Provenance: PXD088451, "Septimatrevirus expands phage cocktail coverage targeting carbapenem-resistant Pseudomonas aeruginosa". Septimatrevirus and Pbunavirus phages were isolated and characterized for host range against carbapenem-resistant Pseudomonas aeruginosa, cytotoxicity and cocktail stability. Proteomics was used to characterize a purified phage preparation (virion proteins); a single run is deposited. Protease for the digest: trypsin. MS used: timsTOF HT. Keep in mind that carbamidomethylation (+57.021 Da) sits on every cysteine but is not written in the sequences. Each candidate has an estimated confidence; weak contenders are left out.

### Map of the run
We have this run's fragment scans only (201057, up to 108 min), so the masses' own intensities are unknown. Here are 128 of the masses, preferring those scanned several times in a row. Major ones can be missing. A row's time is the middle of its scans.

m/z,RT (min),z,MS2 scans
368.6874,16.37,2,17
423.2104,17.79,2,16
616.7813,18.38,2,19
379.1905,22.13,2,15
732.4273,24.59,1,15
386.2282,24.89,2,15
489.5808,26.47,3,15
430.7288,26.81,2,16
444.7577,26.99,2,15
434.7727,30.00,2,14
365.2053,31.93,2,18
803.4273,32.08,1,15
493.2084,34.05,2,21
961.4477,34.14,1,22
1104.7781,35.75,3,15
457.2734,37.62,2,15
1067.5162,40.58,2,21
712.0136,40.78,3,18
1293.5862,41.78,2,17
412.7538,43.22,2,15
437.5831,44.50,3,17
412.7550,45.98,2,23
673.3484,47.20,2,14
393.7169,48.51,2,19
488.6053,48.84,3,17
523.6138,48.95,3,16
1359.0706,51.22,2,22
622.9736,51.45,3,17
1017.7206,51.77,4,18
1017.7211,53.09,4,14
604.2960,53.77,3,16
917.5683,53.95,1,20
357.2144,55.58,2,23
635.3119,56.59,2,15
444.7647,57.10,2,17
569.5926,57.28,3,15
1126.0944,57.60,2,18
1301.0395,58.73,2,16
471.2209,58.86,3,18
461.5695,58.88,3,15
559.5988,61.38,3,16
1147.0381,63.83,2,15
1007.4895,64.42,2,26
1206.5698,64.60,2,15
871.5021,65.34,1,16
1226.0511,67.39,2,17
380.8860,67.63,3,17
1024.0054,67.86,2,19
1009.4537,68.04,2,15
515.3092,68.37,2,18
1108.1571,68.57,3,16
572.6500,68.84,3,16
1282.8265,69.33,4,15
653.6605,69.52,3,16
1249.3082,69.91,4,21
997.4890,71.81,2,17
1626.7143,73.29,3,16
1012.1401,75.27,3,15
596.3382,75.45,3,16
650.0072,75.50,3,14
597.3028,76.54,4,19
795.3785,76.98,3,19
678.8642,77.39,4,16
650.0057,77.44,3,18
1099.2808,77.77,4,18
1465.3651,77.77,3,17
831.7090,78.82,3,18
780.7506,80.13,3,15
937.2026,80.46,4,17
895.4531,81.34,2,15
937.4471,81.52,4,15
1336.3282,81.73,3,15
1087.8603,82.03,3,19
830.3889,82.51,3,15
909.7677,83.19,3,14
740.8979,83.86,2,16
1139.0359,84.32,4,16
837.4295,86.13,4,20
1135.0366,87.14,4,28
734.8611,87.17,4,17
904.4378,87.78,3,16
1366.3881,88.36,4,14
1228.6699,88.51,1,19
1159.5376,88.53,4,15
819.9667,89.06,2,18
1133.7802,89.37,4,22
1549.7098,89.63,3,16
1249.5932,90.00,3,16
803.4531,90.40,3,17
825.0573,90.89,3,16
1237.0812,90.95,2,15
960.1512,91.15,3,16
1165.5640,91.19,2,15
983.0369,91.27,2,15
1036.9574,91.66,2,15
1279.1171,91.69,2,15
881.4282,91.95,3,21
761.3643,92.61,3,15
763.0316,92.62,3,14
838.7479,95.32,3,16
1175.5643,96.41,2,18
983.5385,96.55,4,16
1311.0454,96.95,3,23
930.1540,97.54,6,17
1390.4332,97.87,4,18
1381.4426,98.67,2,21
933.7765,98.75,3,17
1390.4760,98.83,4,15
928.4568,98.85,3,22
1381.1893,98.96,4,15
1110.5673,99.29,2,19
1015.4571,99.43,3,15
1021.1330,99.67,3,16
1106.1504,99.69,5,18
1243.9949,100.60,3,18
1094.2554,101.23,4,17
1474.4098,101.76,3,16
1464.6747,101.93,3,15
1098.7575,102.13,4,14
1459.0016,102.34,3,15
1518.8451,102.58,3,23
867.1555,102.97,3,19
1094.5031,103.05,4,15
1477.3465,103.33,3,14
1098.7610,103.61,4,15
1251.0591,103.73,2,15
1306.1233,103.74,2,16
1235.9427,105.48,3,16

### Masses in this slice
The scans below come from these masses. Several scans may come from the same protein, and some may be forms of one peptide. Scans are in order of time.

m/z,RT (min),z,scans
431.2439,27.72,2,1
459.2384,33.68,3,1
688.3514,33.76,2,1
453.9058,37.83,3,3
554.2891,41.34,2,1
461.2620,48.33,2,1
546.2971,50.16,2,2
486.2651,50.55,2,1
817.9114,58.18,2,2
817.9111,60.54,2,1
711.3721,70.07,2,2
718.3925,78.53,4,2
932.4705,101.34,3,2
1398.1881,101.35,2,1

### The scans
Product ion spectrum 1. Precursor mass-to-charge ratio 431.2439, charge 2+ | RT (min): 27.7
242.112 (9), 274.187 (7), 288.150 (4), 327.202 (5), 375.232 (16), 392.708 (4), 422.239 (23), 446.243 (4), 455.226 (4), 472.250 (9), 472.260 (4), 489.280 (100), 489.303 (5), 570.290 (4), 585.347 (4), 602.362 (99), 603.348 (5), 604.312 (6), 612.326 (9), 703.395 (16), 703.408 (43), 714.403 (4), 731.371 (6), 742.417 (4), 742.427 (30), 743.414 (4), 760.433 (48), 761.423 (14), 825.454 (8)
Proposed sequence: TGTLNTVR
Confidence in the match: 99%
Annotated peaks:
242.112 → b3-H2O
274.187 → y2
375.232 → y3
422.239 → precursor-H2O(2+)
472.250 → y4-NH3
489.280 → y4
570.290 → b6-H2O
602.362 → y5
703.408 → y6
742.417 → y7-H2O
743.414 → y7-NH3
760.433 → y7

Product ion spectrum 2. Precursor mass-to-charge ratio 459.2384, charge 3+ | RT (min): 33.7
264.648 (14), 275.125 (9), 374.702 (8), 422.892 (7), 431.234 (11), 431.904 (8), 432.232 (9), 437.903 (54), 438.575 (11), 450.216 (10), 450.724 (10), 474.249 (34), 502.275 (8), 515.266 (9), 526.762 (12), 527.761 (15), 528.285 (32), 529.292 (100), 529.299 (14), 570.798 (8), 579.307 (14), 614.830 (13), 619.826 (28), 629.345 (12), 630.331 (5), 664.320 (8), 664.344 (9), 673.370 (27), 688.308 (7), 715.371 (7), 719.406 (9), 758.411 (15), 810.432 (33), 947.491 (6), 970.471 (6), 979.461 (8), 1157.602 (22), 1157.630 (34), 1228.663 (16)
Proposed sequence: M(ox)APIHHHFELK
Confidence in the match: 98%
Annotated peaks:
437.903 → precursor-CH4SO(3+)
474.249 → y7(2+)
570.798 → y9-NH3(2+)
614.830 → y10(2+)
673.370 → y5
810.432 → y6
947.491 → y7
1157.630 → y9
1228.663 → y10

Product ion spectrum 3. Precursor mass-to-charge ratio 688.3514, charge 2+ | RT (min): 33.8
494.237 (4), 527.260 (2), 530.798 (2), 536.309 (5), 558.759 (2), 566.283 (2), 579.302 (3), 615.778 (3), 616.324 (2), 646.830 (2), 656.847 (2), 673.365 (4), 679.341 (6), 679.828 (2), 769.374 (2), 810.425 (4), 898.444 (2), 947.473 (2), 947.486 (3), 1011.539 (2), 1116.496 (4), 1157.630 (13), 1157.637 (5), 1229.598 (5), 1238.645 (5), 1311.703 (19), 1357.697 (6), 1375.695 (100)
Same neutral mass as scan 2, at another charge and at about the same time. Recurring here: that scan's y5, y6, y7 and y9.
Proposed sequence: M(ox)APIHHHFELK
Confidence in the match: 99%
Annotated peaks:
494.237 → b8(2+)
530.798 → y8(2+)
536.309 → y4
558.759 → b9(2+)
566.283 → b5
673.365 → y5
679.341 → precursor-H2O(2+)
679.828 → precursor-NH3(2+)
810.425 → y6
947.486 → y7
1116.496 → b9
1157.630 → y9
1229.598 → b10
1375.695 → precursor

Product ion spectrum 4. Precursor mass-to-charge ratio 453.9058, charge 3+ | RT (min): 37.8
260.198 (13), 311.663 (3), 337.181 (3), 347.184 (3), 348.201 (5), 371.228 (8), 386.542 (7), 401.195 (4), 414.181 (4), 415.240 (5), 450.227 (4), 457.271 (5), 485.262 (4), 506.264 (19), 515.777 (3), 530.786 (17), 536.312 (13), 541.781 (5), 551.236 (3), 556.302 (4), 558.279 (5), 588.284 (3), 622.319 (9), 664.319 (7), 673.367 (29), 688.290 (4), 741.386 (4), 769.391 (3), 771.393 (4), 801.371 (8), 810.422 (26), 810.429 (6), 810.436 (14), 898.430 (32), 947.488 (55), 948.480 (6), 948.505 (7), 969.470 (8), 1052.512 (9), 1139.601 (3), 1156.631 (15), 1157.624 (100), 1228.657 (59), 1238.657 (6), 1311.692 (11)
Against scan 3, the neutral mass is about 15.99 Da lighter. Recurring here: scan 3's y4, y5, y6, y7, y8(2+) and y9.
Proposed sequence: MAPIHHHFELK
Confidence in the match: 99%
Annotated peaks:
260.198 → y2
348.201 → internal PIH
371.228 → y3-H2O
414.181 → internal HFE
485.262 → internal PIHH
530.786 → y8(2+)
536.312 → y4
551.236 → internal HHFE
622.319 → internal PIHHH
673.367 → y5
769.391 → internal PIHHHF
810.429 → y6
947.488 → y7
1139.601 → y9-H2O
1157.624 → y9
1228.657 → y10

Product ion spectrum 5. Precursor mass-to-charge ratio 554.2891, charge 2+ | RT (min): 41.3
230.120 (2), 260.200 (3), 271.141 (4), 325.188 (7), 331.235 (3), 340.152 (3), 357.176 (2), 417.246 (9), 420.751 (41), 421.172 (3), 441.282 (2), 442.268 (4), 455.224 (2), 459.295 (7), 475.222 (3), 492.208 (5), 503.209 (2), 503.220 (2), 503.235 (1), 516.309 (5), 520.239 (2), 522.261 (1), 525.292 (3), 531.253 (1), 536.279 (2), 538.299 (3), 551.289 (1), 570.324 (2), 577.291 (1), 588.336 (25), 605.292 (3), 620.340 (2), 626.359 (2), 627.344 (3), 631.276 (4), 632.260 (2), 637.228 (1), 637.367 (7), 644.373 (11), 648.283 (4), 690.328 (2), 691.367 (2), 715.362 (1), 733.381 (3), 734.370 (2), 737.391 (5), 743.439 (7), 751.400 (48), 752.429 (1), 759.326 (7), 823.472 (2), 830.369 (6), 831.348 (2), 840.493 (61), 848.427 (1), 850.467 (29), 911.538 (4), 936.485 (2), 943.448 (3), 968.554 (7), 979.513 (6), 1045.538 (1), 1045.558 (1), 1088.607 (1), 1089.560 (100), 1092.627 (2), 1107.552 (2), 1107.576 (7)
Proposed sequence: QEVYEQALK
Confidence in the match: 99%
Annotated peaks:
260.200 → y2
331.235 → y3
340.152 → b3-NH3
357.176 → b3
421.172 → internal YEQ
441.282 → y4-H2O
442.268 → y4-NH3
459.295 → y4
492.208 → internal YEQA
503.209 → b4-NH3
520.239 → b4
570.324 → y5-H2O
588.336 → y5
631.276 → b5-H2O
632.260 → b5-NH3
734.370 → y6-NH3
751.400 → y6
759.326 → b6-H2O
830.369 → b7-H2O
831.348 → b7-NH3
850.467 → y7
943.448 → b8-H2O
979.513 → y8
1107.576 → precursor

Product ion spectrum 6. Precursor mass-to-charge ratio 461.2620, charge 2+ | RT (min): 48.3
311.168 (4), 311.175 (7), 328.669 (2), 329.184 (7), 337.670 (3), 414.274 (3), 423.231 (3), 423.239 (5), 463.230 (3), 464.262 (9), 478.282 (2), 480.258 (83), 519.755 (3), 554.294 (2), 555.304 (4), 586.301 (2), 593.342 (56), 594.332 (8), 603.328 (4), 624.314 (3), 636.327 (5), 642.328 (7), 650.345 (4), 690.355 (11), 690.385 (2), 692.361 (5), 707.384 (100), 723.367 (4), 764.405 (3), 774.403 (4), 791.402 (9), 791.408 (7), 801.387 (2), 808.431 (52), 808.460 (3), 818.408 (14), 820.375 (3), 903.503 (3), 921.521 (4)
Proposed sequence: LTNIGTFR
Confidence in the match: 99%
Annotated peaks:
311.168 → b3-H2O
329.184 → b3
423.239 → y3
463.230 → y4-NH3
480.258 → y4
593.342 → y5
690.355 → y6-NH3
707.384 → y6
791.402 → y7-NH3
808.431 → y7
921.521 → precursor

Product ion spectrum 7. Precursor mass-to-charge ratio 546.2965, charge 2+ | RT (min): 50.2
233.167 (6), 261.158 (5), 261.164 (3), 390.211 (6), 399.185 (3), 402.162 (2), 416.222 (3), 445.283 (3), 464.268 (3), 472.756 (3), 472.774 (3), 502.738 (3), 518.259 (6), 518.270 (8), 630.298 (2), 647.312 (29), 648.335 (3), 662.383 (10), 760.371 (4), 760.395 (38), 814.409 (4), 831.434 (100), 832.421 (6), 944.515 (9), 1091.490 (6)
Proposed sequence: FLALEQQSR
Confidence in the match: 99%
Annotated peaks:
233.167 → a2
261.158 → b2
390.211 → y3
416.222 → y7(2+)
445.283 → b4
472.756 → y8(2+)
518.270 → y4
647.312 → y5
760.395 → y6
814.409 → y7-NH3
831.434 → y7
944.515 → y8

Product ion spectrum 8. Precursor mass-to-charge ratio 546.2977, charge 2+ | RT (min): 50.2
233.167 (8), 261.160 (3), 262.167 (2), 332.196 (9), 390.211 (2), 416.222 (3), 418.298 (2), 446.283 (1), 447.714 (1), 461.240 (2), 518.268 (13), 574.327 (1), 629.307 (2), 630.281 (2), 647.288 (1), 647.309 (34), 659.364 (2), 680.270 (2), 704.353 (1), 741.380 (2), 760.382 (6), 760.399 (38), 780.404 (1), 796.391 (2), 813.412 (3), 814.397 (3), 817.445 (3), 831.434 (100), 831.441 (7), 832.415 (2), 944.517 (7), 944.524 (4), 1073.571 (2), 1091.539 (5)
Same precursor as scan 7 and at about the same time. The peaks in common include that scan's b2, y3, y4, y5, y6, y7, y7(2+) and y8.
Proposed sequence: FLALEQQSR
Confidence in the match: 99%
Annotated peaks:
233.167 → a2
261.160 → b2
332.196 → b3
390.211 → y3
416.222 → y7(2+)
518.268 → y4
574.327 → b5
629.307 → y5-H2O
630.281 → y5-NH3
647.309 → y5
760.399 → y6
813.412 → b7-NH3
814.397 → y7-NH3
831.434 → y7
944.517 → y8

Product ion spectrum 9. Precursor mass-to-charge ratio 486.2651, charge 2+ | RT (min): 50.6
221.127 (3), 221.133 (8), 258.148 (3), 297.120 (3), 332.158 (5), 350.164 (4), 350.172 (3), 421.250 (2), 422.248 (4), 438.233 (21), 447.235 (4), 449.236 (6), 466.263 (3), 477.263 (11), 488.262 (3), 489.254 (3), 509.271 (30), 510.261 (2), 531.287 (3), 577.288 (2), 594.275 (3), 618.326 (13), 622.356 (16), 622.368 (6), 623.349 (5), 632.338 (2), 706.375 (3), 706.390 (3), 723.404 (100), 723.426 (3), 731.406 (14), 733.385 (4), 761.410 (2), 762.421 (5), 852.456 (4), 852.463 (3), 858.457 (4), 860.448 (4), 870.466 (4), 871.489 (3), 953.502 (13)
Proposed sequence: TFTLAYQK
Confidence in the match: 99%
Annotated peaks:
221.127 → a2
258.148 → y2-NH3
332.158 → b3-H2O
350.172 → b3
438.233 → y3
449.236 → internal TLAY
477.263 → precursor-H2O(2+)
509.271 → y4
622.356 → y5
706.375 → y6-NH3
723.404 → y6
852.463 → y7-H2O
870.466 → y7

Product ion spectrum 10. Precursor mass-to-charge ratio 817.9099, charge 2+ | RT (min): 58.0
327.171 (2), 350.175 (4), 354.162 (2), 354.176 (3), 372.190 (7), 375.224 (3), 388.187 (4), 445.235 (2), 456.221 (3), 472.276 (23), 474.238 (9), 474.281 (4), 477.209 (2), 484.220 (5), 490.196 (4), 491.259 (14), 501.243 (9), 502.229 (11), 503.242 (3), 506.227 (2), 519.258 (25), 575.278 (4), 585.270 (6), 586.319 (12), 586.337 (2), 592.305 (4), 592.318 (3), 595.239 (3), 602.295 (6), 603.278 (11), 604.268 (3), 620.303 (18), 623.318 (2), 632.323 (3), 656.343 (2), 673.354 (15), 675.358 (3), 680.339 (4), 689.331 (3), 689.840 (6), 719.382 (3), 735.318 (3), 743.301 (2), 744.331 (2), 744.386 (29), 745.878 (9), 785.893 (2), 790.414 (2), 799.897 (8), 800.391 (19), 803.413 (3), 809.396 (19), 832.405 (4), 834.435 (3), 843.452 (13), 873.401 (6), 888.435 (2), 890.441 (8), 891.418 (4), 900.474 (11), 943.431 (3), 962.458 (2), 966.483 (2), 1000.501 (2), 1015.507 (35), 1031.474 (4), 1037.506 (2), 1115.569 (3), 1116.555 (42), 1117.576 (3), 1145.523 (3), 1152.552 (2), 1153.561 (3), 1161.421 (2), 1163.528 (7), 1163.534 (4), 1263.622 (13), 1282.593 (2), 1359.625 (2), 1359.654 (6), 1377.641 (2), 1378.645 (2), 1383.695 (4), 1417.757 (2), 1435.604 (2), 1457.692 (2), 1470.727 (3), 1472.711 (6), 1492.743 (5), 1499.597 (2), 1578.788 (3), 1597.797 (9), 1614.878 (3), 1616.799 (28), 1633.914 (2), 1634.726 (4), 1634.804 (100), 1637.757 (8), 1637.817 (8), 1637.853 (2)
Proposed sequence: GSLNFTN(deam)GVASNPDLK
Confidence in the match: 99%
Annotated peaks:
354.176 → b4-H2O
372.190 → b4
375.224 → y3
472.276 → y4
491.259 → a5
501.243 → b5-H2O
502.229 → b5-NH3
519.258 → b5
586.319 → y5
592.305 → a6
602.295 → b6-H2O
603.278 → b6-NH3
620.303 → b6
623.318 → y12-H2O(2+)
632.323 → y12(2+)
673.354 → y6
680.339 → y13-H2O(2+)
689.331 → y13(2+)
735.318 → b7
744.386 → y7
745.878 → y14(2+)
809.396 → precursor-NH3(2+)
843.452 → y8
873.401 → b9-H2O
891.418 → b9
900.474 → y9
962.458 → b10
1015.507 → y10
1031.474 → b11-H2O
1116.555 → y11
1145.523 → b12-H2O
1163.534 → b12
1263.622 → y12
1359.654 → y13-H2O
1377.641 → y13
1378.645 → y13 iso1
1472.711 → y14-H2O
1634.804 → precursor

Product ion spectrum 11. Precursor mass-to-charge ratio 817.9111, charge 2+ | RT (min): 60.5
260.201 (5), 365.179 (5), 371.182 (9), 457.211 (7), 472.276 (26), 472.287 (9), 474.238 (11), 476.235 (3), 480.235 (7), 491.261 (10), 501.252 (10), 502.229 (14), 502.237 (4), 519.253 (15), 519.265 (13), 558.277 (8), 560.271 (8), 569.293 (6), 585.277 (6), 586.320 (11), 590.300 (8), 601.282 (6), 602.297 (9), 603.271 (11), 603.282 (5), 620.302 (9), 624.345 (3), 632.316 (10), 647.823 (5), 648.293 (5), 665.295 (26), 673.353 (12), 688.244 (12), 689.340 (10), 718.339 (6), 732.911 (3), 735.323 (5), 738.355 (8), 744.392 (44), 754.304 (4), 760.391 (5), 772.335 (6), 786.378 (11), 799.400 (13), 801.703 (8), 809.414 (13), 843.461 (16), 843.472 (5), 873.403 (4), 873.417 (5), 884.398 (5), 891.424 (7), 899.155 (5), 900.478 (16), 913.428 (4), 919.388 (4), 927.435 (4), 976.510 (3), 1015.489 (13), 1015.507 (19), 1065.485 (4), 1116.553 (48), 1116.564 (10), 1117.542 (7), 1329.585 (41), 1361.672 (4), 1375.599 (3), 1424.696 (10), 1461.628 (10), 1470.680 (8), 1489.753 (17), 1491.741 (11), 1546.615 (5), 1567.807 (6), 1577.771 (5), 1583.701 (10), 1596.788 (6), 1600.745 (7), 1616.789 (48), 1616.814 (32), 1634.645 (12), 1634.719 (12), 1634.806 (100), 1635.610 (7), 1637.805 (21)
Same precursor as scan 10, but 3 min later. Recurring here: scan 10's y6, y7, y8, y9, y10, y11, y12(2+) and y13(2+).
Proposed sequence: GSLNFTN(deam)GVASNPDLK
Confidence in the match: 99%
Annotated peaks:
260.201 → y2
472.276 → y4
491.261 → a5
501.252 → b5-H2O
502.229 → b5-NH3
519.253 → b5
569.293 → y5-NH3
586.320 → y5
602.297 → b6-H2O
603.282 → b6-NH3
620.302 → b6
632.316 → y12(2+)
673.353 → y6
689.340 → y13(2+)
735.323 → b7
744.392 → y7
843.461 → y8
873.417 → b9-H2O
891.424 → b9
900.478 → y9
1015.507 → y10
1116.553 → y11
1375.599 → b14
1470.680 → b15-H2O
1577.771 → y15
1634.806 → precursor

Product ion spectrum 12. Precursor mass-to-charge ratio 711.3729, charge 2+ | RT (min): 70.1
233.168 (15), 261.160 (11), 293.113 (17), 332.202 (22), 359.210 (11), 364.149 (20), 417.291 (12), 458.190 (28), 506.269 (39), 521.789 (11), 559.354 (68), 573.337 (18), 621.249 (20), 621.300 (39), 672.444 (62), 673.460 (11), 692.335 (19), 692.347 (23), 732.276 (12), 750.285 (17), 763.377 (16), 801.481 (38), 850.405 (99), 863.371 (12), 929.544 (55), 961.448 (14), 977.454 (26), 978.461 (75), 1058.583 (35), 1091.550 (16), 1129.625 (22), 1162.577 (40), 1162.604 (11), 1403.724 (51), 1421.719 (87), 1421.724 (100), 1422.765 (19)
Proposed sequence: YEAEQELGTLLR
Confidence in the match: 99%
Annotated peaks:
293.113 → b2
364.149 → b3
458.190 → internal EAEQ
559.354 → y5
621.249 → b5
672.444 → y6
732.276 → b6-H2O
750.285 → b6
801.481 → y7
863.371 → b7
929.544 → y8
1058.583 → y9
1129.625 → y10
1421.724 → precursor
Another precursor seems to contribute: FIAIQSAADFPSR (2+), giving b2 261.160, y4 506.269, b5 573.337, y5 621.300, y6 692.335, y8 850.405, y9 978.461, y10 1091.550, y11 1162.577

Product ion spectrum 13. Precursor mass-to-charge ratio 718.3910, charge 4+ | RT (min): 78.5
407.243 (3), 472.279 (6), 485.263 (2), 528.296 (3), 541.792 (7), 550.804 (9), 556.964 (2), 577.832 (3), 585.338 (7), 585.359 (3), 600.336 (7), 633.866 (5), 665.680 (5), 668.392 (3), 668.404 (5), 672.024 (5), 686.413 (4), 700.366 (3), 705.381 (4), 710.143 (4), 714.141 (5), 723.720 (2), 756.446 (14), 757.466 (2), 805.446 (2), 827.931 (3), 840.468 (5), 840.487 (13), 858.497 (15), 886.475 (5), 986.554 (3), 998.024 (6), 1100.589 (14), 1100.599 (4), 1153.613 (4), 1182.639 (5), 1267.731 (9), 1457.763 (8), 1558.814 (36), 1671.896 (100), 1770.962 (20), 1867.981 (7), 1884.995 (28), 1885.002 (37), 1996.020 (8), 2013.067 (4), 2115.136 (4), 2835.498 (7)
Proposed sequence: KITELTATQNVITNELERNEELAIK
Confidence in the match: 90%
Annotated peaks:
472.279 → b4
485.263 → b9-NH3(2+)
541.792 → b10-H2O(2+)
550.804 → b10(2+)
585.359 → b5
600.336 → b11(2+)
668.392 → b6-H2O
686.413 → b6
705.381 → y18(3+)
714.141 → precursor-NH3(4+)
723.720 → b19(3+)
827.931 → y14-NH3(2+)
840.487 → b8-H2O
858.497 → b8
986.554 → b9
998.024 → y17-H2O(2+)
1100.599 → b10
1182.639 → b11-NH3
1457.763 → y12
1558.814 → y13
1671.896 → y14
1770.962 → y15
1867.981 → y16-NH3
1885.002 → y16
2013.067 → y17

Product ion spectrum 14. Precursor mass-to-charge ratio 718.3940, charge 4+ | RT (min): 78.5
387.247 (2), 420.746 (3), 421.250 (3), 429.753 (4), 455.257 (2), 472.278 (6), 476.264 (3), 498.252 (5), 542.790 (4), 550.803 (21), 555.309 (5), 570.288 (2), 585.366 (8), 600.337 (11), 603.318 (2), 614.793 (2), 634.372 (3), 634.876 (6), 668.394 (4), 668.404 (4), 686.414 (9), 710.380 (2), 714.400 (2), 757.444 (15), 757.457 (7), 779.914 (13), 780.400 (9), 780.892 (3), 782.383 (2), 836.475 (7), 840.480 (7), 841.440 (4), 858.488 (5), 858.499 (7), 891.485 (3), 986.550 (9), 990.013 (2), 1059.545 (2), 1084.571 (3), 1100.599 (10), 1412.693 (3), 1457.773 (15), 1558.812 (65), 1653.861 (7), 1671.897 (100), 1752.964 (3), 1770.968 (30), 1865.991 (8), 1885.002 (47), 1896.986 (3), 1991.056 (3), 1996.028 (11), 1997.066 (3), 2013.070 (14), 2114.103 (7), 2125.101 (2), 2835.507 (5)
Same precursor as scan 13 and at about the same time. The peaks in common include scan 13's b10(2+), b11(2+), y12, y13, y14, y15, y16 and y17.
Proposed sequence: KITELTATQNVITNELERNEELAIK
Confidence in the match: 90%
Annotated peaks:
420.746 → b8-H2O(2+)
429.753 → b8(2+)
455.257 → b4-NH3
472.278 → b4
542.790 → y9-NH3(2+)
550.803 → b10(2+)
585.366 → b5
600.337 → b11(2+)
668.394 → b6-H2O
686.414 → b6
757.444 → b7
779.914 → y13(2+)
840.480 → b8-H2O
858.488 → b8
986.550 → b9
1084.571 → y9-NH3
1100.599 → b10
1457.773 → y12
1558.812 → y13
1653.861 → y14-H2O
1671.897 → y14
1752.964 → b16-NH3
1770.968 → y15
1885.002 → y16
1996.028 → y17-NH3
2013.070 → y17
2114.103 → y18

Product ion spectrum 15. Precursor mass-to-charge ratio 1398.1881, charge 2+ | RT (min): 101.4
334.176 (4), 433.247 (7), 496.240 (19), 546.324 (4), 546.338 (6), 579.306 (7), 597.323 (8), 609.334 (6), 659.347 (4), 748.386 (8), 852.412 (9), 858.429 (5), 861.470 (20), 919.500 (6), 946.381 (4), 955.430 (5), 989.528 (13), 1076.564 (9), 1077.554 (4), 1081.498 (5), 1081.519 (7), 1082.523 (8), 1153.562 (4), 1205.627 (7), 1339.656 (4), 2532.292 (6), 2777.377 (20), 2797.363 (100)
Proposed sequence: VYAVISDLGASGAYYIASAADQIYADK
Confidence in the match: 90%
Annotated peaks:
334.176 → b3
433.247 → b4
496.240 → y4
546.324 → b5
609.334 → y5
748.386 → b7
852.412 → y7
861.470 → b8
989.528 → b10
1076.564 → b11
1081.519 → y10
1082.523 → y10 iso1
1339.656 → y26-H2O(2+)

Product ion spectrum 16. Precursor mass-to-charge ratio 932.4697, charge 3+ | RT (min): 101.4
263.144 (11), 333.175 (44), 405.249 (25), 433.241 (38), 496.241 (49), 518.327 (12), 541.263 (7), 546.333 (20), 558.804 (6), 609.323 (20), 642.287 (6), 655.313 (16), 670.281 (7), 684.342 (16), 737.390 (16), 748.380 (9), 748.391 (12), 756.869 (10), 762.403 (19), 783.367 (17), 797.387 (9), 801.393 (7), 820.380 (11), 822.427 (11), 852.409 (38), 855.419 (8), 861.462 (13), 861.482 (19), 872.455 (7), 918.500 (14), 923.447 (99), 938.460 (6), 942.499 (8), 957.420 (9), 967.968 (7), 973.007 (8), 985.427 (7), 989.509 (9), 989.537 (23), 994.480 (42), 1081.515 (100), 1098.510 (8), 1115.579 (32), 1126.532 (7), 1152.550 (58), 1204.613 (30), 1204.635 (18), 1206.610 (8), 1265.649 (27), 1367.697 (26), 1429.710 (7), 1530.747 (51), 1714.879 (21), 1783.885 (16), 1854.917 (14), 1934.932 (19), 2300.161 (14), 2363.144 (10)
Same neutral mass as scan 15, at another charge and at about the same time. Shared peaks include scan 15's b5, b7, b8, b10, y4, y5, y7 and y10.
Proposed sequence: VYAVISDLGASGAYYIASAADQIYADK
Confidence in the match: 99%
Annotated peaks:
263.144 → b2
333.175 → y3
405.249 → a4
433.241 → b4
496.241 → y4
541.263 → y10(2+)
546.333 → b5
609.323 → y5
737.390 → y6
748.391 → b7
852.409 → y7
861.462 → b8
918.500 → b9
923.447 → y8
967.968 → y19(2+)
989.537 → b10
994.480 → y9
1081.515 → y10
1115.579 → b12-H2O
1152.550 → y11
1204.613 → b13
1265.649 → y12
1367.697 → b14
1530.747 → b15
1714.879 → b17
1783.885 → b18-H2O
1854.917 → b19-H2O
1934.932 → y19
2300.161 → b23
2363.144 → y23

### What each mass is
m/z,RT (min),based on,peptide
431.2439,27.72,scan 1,TGTLNTVR
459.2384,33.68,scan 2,M(ox)APIHHHFELK
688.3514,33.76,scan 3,M(ox)APIHHHFELK
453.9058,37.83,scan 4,MAPIHHHFELK
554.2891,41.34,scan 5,QEVYEQALK
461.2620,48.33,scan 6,LTNIGTFR
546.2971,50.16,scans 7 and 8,FLALEQQSR
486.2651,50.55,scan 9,TFTLAYQK
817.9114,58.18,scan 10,GSLNFTN(deam)GVASNPDLK
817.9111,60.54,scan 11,GSLNFTN(deam)GVASNPDLK
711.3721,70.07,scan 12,YEAEQELGTLLR
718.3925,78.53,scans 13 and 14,KITELTATQNVITNELERNEELAIK
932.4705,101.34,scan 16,VYAVISDLGASGAYYIASAADQIYADK
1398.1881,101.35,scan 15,VYAVISDLGASGAYYIASAADQIYADK